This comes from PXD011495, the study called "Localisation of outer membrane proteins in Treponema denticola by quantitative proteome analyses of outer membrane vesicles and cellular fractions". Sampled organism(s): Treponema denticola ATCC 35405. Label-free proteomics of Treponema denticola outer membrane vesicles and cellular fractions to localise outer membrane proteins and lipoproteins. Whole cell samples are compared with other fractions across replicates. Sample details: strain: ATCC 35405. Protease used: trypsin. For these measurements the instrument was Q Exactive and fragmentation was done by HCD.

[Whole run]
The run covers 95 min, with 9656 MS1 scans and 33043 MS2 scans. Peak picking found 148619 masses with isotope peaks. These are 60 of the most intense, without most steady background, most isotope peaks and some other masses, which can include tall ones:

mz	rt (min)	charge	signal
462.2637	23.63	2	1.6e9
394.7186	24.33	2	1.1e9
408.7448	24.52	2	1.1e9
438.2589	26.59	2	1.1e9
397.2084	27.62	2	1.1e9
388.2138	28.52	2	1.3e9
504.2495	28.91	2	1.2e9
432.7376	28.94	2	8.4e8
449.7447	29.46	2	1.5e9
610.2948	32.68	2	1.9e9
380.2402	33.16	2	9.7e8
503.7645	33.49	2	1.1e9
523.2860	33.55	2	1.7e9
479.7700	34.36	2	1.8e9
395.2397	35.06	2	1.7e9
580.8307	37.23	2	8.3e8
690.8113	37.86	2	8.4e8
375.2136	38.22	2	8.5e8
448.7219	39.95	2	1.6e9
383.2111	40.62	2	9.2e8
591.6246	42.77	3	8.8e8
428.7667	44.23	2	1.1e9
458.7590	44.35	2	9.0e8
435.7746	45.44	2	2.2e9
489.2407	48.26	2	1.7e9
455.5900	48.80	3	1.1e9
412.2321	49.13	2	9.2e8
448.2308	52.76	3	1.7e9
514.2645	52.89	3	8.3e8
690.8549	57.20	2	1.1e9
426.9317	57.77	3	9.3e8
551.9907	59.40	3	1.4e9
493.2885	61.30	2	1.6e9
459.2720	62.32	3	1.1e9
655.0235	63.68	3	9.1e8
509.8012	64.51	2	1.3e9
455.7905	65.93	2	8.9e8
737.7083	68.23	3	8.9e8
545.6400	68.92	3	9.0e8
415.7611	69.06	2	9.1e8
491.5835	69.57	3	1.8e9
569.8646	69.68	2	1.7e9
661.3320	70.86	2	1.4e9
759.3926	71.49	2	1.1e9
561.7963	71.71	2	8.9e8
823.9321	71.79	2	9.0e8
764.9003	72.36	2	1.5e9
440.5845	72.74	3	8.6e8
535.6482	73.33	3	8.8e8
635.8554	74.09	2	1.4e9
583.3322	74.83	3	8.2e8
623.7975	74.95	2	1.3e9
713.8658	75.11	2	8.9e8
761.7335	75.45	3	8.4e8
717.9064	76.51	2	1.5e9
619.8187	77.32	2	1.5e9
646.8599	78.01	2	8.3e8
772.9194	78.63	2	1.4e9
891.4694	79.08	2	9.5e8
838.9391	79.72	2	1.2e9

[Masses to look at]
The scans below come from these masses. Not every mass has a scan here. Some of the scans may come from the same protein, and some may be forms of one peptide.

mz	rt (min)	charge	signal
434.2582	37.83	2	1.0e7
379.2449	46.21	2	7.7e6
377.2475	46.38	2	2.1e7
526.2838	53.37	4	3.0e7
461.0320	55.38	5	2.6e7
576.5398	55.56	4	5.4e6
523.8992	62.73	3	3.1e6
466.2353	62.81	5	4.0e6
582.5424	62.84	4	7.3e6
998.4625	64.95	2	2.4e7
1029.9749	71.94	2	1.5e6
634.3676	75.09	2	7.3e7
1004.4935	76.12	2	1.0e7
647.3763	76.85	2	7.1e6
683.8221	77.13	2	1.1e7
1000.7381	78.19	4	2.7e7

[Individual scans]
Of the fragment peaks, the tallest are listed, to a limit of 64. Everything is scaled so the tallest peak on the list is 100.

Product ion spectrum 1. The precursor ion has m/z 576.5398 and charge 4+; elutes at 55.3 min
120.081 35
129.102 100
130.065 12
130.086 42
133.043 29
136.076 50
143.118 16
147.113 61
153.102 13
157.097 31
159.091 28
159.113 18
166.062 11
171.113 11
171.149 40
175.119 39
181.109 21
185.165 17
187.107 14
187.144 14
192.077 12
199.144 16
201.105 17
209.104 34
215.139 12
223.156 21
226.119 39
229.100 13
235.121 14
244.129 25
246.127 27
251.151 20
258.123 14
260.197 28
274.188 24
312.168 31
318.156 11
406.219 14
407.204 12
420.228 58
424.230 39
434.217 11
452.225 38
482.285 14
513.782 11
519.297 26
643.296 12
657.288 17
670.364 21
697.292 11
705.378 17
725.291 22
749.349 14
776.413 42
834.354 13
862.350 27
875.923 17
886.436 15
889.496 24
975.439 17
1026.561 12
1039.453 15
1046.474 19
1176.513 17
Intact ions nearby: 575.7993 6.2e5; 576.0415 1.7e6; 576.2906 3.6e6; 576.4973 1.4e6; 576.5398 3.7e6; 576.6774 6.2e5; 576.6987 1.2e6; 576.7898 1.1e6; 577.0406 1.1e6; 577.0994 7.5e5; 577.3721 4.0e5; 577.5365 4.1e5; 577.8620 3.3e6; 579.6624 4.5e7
Plausible peptides:
  VGSVAHPMTEEHHIAWVC[Carbamidomethyl]LK isolated at M+2, 99%
Protein: Desulfoferrodoxin/neelaredoxin (TDE_1754, Q73LV8)
Peak labels:
129.102  a2
130.086  y1-NH3
133.043  imm. C(cam)
147.113  y1
157.097  b2
159.091  imm. W
226.119  b3-H2O
244.129  b3
260.197  y2
420.228  y3
513.782  y8(2+)
519.297  y4
705.378  y5
725.291  internal-PMTEEH
776.413  y6
875.923  y14(2+)
889.496  y7
1026.561  y8

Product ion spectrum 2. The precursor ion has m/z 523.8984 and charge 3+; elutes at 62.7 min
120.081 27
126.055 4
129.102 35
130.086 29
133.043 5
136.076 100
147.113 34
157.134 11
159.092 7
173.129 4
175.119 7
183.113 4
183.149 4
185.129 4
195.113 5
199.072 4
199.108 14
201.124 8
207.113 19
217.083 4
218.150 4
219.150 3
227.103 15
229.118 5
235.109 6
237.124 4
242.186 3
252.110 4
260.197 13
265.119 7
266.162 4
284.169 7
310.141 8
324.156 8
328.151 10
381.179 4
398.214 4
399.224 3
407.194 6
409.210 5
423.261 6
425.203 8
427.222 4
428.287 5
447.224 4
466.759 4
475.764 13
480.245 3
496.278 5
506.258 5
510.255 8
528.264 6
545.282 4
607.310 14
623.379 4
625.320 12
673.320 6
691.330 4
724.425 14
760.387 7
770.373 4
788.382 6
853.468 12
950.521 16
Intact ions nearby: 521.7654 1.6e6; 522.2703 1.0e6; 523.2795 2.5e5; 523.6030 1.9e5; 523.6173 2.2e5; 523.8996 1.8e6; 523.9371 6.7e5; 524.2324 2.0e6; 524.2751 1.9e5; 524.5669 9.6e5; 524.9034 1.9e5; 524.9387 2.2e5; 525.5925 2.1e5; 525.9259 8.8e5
Plausible peptides:
  YALDTDC[Carbamidomethyl]WFNHK, 90%
Protein: Uncharacterized protein (TDE_0536, Q73QA7)
Peak labels:
120.081  imm. F
129.102  y1-H2O
130.086  y1-NH3
133.043  imm. C(cam)
136.076  imm. Y
147.113  y1
159.092  imm. W
207.113  a2
235.109  b2
266.162  y2-H2O
284.169  y2
398.214  y3
528.264  y4-NH3
545.282  y4

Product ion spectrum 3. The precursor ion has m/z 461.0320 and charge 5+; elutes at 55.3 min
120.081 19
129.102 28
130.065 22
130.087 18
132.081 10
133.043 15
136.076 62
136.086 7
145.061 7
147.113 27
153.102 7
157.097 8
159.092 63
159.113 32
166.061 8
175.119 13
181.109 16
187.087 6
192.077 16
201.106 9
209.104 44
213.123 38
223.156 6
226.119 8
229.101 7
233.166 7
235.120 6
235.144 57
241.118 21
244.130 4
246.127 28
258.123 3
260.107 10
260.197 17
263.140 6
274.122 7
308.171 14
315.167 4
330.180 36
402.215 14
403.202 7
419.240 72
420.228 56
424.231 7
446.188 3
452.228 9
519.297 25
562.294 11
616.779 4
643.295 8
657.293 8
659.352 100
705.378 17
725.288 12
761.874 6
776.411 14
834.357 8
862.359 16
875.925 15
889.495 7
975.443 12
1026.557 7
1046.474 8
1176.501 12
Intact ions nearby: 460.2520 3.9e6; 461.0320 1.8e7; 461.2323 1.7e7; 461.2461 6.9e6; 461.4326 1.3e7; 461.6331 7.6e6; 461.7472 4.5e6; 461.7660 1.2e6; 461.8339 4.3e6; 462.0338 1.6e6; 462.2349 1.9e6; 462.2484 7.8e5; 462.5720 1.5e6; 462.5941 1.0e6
Plausible peptides:
  VGSVAHPMTEEHHIAWVC[Carbamidomethyl]LK, 99%
Protein: Desulfoferrodoxin/neelaredoxin (TDE_1754, Q73LV8)
Peak labels:
129.102  a2
130.087  y1-NH3
133.043  imm. C(cam)
147.113  y1
157.097  b2
159.092  imm. W
226.119  b3-H2O
244.130  b3
260.197  y2
308.171  internal-VAH
315.167  internal-GSVA
402.215  y3-H2O
403.202  y3-NH3
420.228  y3
446.188  internal-WVC[Carbamidomethyl]
519.297  y4
705.378  y5
725.288  internal-PMTEEH
761.874  y12(2+)
776.411  y6
875.925  y14(2+)
889.495  y7
1026.557  y8

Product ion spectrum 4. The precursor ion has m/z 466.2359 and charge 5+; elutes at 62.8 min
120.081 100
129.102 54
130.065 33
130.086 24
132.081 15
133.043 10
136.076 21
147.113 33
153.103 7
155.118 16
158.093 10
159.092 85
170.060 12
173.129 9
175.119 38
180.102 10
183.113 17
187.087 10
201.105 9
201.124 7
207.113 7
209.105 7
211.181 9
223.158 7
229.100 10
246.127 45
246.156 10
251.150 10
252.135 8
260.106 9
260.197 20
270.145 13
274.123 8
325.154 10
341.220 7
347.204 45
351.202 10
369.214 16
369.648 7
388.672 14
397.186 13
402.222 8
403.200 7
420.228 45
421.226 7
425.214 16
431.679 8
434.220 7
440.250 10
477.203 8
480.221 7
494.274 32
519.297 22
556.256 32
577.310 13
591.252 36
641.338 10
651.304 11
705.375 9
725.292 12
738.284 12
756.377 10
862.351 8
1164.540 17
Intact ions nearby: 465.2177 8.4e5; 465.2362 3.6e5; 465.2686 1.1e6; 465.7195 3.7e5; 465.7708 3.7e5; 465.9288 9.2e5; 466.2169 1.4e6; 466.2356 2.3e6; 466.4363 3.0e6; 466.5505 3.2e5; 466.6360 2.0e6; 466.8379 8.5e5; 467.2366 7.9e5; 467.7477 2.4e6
Against scan 3, the neutral mass is about 26.02 Da heavier. Shared peaks include scan 3's y1, y2, y3, y4 and y5. Shifted by that mass: scan 3's b2 to 183.113, b3 to 270.145.
Plausible peptides:
  [Delta:H(2)C(2)]-VGSVAHPMTEEHHIAWVC[Carbamidomethyl]LK, 90%
Protein: Desulfoferrodoxin/neelaredoxin (TDE_1754, Q73LV8)
Peak labels:
129.102  y1-H2O
130.086  y1-NH3
133.043  imm. C(cam)
147.113  y1
155.118  a2
159.092  imm. W
183.113  b2
252.135  b3-H2O
260.197  y2
270.145  b3
341.220  a4
351.202  b4-H2O
369.214  b4
420.228  y3
440.250  b5
480.221  b13(3+)
519.297  y4
577.310  b6
651.304  b12(2+)
705.375  y5
725.292  internal-PMTEEH
1164.540  b11

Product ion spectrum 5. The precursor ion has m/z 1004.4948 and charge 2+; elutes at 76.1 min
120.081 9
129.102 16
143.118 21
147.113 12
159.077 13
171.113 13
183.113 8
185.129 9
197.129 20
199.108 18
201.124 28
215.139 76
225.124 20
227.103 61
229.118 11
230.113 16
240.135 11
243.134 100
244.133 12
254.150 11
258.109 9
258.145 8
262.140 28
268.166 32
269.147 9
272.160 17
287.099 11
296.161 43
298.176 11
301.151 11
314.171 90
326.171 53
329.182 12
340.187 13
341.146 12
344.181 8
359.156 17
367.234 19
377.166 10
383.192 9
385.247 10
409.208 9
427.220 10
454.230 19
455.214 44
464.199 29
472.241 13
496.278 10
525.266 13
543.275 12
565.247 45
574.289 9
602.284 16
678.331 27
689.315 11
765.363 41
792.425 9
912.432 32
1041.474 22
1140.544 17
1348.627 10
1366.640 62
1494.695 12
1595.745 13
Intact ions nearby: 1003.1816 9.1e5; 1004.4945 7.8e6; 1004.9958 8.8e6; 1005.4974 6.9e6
Plausible peptides:
  ELAVTGAPEVEFSLTSDDK, 99%
Protein: Desulfoferrodoxin/neelaredoxin (TDE_1754, Q73LV8)
Peak labels:
120.081  imm. F
129.102  y1-H2O
143.118  internal-AV-CO
147.113  y1
159.077  internal-TG
171.113  internal-AV
183.113  internal-VT-H2O
185.129  internal-LA
199.108  internal-PE-CO
201.124  internal-VT
215.139  a2
225.124  b2-H2O
227.103  internal-PE
229.118  internal-EV
230.113  internal-TGA
240.135  internal-VTG-H2O
243.134  b2
254.150  internal-AVT-H2O
258.145  internal-VTG
262.140  y2
272.160  internal-AVT
296.161  b3-H2O
314.171  b3
326.171  internal-PEV
329.182  internal-AVTG
359.156  y3-H2O
377.166  y3
385.247  internal-LAVT
455.214  internal-PEVE
464.199  y4
496.278  b5-H2O
565.247  y5
602.284  internal-PEVEF
678.331  y6
689.315  internal-PEVEFS
765.363  y7
912.432  y8
1041.474  y9
1140.544  y10
1348.627  y12-H2O
1366.640  y12
1494.695  y14
1595.745  y15

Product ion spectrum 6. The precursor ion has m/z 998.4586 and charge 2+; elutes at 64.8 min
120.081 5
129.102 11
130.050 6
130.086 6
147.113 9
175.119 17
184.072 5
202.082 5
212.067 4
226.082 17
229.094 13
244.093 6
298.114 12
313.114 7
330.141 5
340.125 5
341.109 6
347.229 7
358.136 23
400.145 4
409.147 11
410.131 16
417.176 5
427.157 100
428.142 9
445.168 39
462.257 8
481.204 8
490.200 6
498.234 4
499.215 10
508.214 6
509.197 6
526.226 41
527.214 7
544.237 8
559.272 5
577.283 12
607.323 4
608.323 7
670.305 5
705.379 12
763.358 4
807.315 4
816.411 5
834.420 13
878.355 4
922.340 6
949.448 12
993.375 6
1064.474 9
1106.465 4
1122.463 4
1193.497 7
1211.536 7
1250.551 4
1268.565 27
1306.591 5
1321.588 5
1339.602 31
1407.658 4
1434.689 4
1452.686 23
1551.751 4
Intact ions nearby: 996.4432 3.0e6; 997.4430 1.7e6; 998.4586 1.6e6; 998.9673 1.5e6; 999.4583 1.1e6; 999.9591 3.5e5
Plausible peptides:
  [Acetyl]-SNNSVIAGFDDEKDDSLK, 99%
Protein: Anti-sigma factor antagonist (TDE_2083, Q73KY4)
Peak labels:
120.081  imm. F
129.102  y1-H2O
130.050  b1
130.086  y1-NH3
147.113  y1
184.072  internal-NS-H2O
202.082  internal-NS
226.082  b2-H2O
229.094  internal-NN
244.093  b2
330.141  a3
340.125  b3-H2O
341.109  b3-NH3
347.229  y3
358.136  b3
417.176  a4
427.157  b4-H2O
428.142  b4-NH3
445.168  b4
462.257  y4
526.226  b5-H2O
527.214  b5-NH3
544.237  b5
559.272  y5-H2O
577.283  y5
670.305  y12(2+)
705.379  y6
816.411  y7-H2O
834.420  y7
949.448  y8
1064.474  y9
1211.536  y10
1250.551  y11-H2O
1268.565  y11
1321.588  y12-H2O
1339.602  y12
1452.686  y13
1551.751  y14

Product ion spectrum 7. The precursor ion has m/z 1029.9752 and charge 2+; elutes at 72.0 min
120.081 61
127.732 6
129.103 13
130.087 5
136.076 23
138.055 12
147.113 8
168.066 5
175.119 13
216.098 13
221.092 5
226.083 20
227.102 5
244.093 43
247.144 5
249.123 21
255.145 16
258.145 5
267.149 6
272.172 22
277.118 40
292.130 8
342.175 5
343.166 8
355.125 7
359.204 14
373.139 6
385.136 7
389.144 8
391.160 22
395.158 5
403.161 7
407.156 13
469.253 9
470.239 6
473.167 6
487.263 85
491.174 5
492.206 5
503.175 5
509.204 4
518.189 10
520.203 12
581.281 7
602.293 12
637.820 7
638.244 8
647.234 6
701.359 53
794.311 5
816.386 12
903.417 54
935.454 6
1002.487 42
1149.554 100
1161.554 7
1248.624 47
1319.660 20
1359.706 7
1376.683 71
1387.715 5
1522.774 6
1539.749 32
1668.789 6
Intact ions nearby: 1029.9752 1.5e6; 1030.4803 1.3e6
Plausible peptides:
  FENEYGAVFVSDVDQSPR, 99%
Protein: Uncharacterized protein (TDE_0536, Q73QA7)
Peak labels:
120.081  imm. F
136.076  imm. Y
175.119  y1
216.098  internal-QS
221.092  internal-YG
226.083  internal-EN-H2O
244.093  internal-EN
247.144  internal-VF
249.123  a2
255.145  y2-NH3
272.172  y2
277.118  b2
292.130  internal-YGA
342.175  y3-NH3
355.125  internal-ENE-H2O
359.204  y3
373.139  internal-ENE
389.144  internal-NEY-H2O
391.160  b3
407.156  internal-NEY
469.253  y4-H2O
470.239  y4-NH3
487.263  y4
503.175  b4-NH3
520.203  b4
602.293  y5
701.359  y6
816.386  y7
903.417  y8
1002.487  y9
1149.554  y10
1248.624  y11
1319.660  y12
1376.683  y13
1539.749  y14
1668.789  y15

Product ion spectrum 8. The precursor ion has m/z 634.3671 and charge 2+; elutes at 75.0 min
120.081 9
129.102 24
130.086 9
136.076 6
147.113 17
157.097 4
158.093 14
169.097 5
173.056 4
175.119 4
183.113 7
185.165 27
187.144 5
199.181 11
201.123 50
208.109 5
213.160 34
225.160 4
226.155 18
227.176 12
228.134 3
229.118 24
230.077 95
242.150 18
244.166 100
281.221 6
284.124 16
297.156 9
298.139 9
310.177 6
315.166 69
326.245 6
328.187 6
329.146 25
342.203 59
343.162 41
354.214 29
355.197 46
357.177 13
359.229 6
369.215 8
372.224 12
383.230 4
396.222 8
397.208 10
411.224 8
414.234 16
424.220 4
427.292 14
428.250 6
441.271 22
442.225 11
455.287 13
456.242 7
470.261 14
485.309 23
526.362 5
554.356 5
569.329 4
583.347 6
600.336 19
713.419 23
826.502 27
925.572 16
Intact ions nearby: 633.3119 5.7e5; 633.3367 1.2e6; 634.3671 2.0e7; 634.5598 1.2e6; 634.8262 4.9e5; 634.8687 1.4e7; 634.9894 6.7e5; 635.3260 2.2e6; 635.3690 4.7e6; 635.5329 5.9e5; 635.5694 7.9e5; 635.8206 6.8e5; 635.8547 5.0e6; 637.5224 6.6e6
Plausible peptides:
  GGDIVLLDIQPK, 99%
Protein: Anti-sigma factor antagonist (TDE_2083, Q73KY4)
Peak labels:
129.102  y1-H2O
130.086  y1-NH3
147.113  y1
226.155  y2-H2O
230.077  b3
244.166  y2
315.166  a4
326.245  internal-IVL
328.187  internal-DIV
342.203  internal-LLD
343.162  b4
354.214  y3-H2O
355.197  y3-NH3
357.177  internal-DIQ
372.224  y3
414.234  a5
424.220  b5-H2O
441.271  internal-DIVL
442.225  b5
455.287  internal-LLDI
470.261  internal-LDIQ
485.309  y4
600.336  y5
713.419  y6
826.502  y7
925.572  y8

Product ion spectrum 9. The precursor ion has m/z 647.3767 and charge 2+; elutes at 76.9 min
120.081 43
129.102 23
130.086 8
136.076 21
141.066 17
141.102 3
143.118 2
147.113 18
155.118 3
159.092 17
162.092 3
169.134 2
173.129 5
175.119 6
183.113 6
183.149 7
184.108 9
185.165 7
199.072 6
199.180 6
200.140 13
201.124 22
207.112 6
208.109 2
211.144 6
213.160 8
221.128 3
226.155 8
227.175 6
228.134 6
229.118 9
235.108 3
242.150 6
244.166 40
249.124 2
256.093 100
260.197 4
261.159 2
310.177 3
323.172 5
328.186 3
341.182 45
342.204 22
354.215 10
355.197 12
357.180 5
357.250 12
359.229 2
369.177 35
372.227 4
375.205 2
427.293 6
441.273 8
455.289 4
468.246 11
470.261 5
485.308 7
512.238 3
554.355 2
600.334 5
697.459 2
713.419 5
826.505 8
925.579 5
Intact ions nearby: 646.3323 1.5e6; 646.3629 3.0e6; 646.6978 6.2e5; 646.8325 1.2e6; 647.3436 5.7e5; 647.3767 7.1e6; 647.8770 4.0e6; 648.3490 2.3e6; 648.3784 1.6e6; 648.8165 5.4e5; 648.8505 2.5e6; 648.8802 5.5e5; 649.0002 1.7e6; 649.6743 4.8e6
Compared with scan 8, this peptide measures about 26.02 Da heavier. The peaks in common include that scan's y1, y2, y3, y4, y5, y6, y7 and y8. Shifted by that mass: that scan's b3 to 256.093, b4 to 369.177, b5 to 468.246.
Plausible peptides:
  [Delta:H(2)C(2)]-GGDIVLLDIQPK, 85%
Protein: Anti-sigma factor antagonist (TDE_2083, Q73KY4)
Peak labels:
129.102  y1-H2O
130.086  y1-NH3
141.066  b2
147.113  y1
226.155  y2-H2O
244.166  y2
256.093  b3
328.186  internal-DIV
341.182  a4
342.204  internal-LLD
354.215  y3-H2O
355.197  y3-NH3
357.180  internal-DIQ
369.177  b4
372.227  y3
441.273  internal-DIVL
455.289  internal-LLDI
468.246  b5
470.261  internal-LDIQ
485.308  y4
600.334  y5
713.419  y6
826.505  y7
925.579  y8

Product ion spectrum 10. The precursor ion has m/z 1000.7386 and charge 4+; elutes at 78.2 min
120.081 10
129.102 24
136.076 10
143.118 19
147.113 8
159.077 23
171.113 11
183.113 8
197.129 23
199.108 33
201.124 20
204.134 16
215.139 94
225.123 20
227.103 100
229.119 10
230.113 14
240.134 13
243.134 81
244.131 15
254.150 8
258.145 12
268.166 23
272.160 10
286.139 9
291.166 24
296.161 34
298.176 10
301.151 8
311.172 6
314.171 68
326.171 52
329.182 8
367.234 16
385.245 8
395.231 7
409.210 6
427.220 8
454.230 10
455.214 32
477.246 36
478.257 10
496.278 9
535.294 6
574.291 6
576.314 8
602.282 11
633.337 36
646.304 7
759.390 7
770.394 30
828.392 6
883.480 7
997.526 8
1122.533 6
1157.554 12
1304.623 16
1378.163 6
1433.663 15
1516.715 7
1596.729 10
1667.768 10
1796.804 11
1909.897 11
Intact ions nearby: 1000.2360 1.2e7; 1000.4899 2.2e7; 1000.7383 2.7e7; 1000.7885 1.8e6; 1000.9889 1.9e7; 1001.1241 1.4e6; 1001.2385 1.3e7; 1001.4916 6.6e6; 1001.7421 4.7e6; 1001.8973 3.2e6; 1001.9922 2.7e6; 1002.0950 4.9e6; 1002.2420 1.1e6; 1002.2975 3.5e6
Plausible peptides:
  ELAVTGAPEVEFSLTSDDKVIEAYEFC[Carbamidomethyl]NLHGVWSGK isolated at M+2, 99%
Protein: Desulfoferrodoxin/neelaredoxin (TDE_1754, Q73LV8)
Peak labels:
120.081  imm. F
129.102  y1-H2O
136.076  imm. Y
143.118  internal-AV-CO
147.113  y1
159.077  internal-TG
171.113  internal-AV
183.113  internal-VT-H2O
199.108  internal-PE-CO
201.124  internal-VT
204.134  y2
215.139  a2
225.123  b2-H2O
227.103  internal-PE
229.119  internal-EV
230.113  internal-TGA
240.134  internal-VTG-H2O
243.134  b2
244.131  internal-DK
254.150  internal-AVT-H2O
258.145  internal-VTG
272.160  internal-AVT
291.166  y3
296.161  b3-H2O
314.171  b3
326.171  internal-PEV
329.182  internal-AVTG
385.245  internal-LAVT
395.231  b4-H2O
455.214  internal-PEVE
477.246  y4
496.278  b5-H2O
576.314  y5
602.282  internal-PEVEF
633.337  y6
770.394  y7
883.480  y8
997.526  y9
1122.533  b30(3+)
1157.554  y10
1304.623  y11
1378.163  y24(2+)
1433.663  y12
1596.729  y13
1667.768  y14
1796.804  y15
1909.897  y16

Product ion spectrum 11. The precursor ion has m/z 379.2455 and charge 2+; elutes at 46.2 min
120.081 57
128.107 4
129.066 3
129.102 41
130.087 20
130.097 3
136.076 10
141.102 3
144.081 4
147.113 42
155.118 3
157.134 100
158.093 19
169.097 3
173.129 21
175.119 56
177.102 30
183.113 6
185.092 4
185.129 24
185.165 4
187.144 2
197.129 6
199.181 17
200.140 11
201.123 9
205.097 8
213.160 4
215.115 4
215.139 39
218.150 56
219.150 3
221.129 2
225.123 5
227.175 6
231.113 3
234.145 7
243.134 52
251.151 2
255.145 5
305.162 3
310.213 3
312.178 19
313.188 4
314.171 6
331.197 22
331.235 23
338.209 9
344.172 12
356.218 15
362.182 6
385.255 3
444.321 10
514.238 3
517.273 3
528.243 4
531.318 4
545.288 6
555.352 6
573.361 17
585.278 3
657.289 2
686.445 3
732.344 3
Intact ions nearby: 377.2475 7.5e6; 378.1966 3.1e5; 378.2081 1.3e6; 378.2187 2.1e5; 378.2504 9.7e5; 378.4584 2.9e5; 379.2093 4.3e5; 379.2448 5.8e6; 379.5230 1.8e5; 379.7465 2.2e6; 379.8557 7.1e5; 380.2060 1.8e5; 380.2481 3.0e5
Plausible peptides:
  ALEIIAK, 95%
Protein: Uncharacterized protein (TDE_0536, Q73QA7)
Peak labels:
129.102  y1-H2O
130.087  y1-NH3
147.113  y1
157.134  a2
185.129  b2
200.140  y2-H2O
201.123  y2-NH3
218.150  y2
314.171  b3
331.235  y3
338.209  internal-LEI-H2O
356.218  internal-LEI
444.321  y4
555.352  y5-H2O
573.361  y5
686.445  y6

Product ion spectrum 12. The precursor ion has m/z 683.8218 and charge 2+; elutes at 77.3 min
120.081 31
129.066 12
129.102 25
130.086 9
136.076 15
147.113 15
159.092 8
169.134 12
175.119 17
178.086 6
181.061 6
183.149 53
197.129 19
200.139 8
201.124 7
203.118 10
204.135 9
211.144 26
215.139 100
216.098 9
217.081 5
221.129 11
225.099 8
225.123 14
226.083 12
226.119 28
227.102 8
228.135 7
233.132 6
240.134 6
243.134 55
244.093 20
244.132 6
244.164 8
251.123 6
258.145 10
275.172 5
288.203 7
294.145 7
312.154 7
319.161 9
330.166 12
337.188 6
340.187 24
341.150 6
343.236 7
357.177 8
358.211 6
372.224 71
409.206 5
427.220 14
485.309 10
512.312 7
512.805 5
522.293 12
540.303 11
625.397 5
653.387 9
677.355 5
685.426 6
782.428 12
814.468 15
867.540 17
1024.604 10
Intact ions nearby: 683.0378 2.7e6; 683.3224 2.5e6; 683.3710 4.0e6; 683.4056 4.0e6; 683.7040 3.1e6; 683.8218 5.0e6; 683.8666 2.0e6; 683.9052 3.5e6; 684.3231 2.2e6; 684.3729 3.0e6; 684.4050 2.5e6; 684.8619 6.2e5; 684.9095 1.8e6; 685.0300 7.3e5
Plausible peptides:
  GADDFWLEIDGK isolated at M+1, 60%
Protein: Uncharacterized protein (TDE_0536, Q73QA7), if the peptide is right
Peak labels:
120.081  imm. F
129.066  b2
129.102  y1-H2O
130.086  y1-NH3
147.113  y1
159.092  imm. W
204.135  y2
216.098  a3
226.083  b3-H2O
244.093  b3
319.161  y3

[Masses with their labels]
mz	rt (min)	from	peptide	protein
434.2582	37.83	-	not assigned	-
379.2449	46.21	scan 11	ALEIIAK	Uncharacterized protein (Q73QA7)
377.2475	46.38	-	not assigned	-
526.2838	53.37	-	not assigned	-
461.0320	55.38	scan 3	VGSVAHPMTEEHHIAWVC[Carbamidomethyl]LK	Desulfoferrodoxin/neelaredoxin (Q73LV8)
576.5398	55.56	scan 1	VGSVAHPMTEEHHIAWVC[Carbamidomethyl]LK isolated at M+2	Desulfoferrodoxin/neelaredoxin (Q73LV8)
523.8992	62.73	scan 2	YALDTDC[Carbamidomethyl]WFNHK	Uncharacterized protein (Q73QA7)
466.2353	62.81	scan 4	[Delta:H(2)C(2)]-VGSVAHPMTEEHHIAWVC[Carbamidomethyl]LK	Desulfoferrodoxin/neelaredoxin (Q73LV8)
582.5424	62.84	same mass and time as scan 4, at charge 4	[Delta:H(2)C(2)]-VGSVAHPMTEEHHIAWVC[Carbamidomethyl]LK	Desulfoferrodoxin/neelaredoxin (Q73LV8)
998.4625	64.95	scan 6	[Acetyl]-SNNSVIAGFDDEKDDSLK	Anti-sigma factor antagonist (Q73KY4)
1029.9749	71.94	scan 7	FENEYGAVFVSDVDQSPR	Uncharacterized protein (Q73QA7)
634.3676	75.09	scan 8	GGDIVLLDIQPK	Anti-sigma factor antagonist (Q73KY4)
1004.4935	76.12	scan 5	ELAVTGAPEVEFSLTSDDK	Desulfoferrodoxin/neelaredoxin (Q73LV8)
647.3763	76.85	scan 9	[Delta:H(2)C(2)]-GGDIVLLDIQPK	Anti-sigma factor antagonist (Q73KY4)
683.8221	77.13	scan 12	GADDFWLEIDGK isolated at M+1 (uncertain)	Uncharacterized protein (Q73QA7), if the peptide is right
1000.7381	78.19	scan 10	ELAVTGAPEVEFSLTSDDKVIEAYEFC[Carbamidomethyl]NLHGVWSGK isolated at M+2	Desulfoferrodoxin/neelaredoxin (Q73LV8)

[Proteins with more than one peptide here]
- Scans 1, 3, 4, 5 and 10: 3 peptides of Desulfoferrodoxin/neelaredoxin (TDE_1754, Q73LV8). These scans cover residues 65-84 and 93-128 of its 128 residues.
- Scans 2, 7 and 11: 3 peptides of Uncharacterized protein (TDE_0536, Q73QA7). These scans cover residues 77-83, 142-159 and 195-206 of its 266 residues. Scan 12 may belong here too.
- Scans 6, 8 and 9: 2 peptides of Anti-sigma factor antagonist (TDE_2083, Q73KY4). These scans cover residues 2-19 and 92-103 of its 183 residues.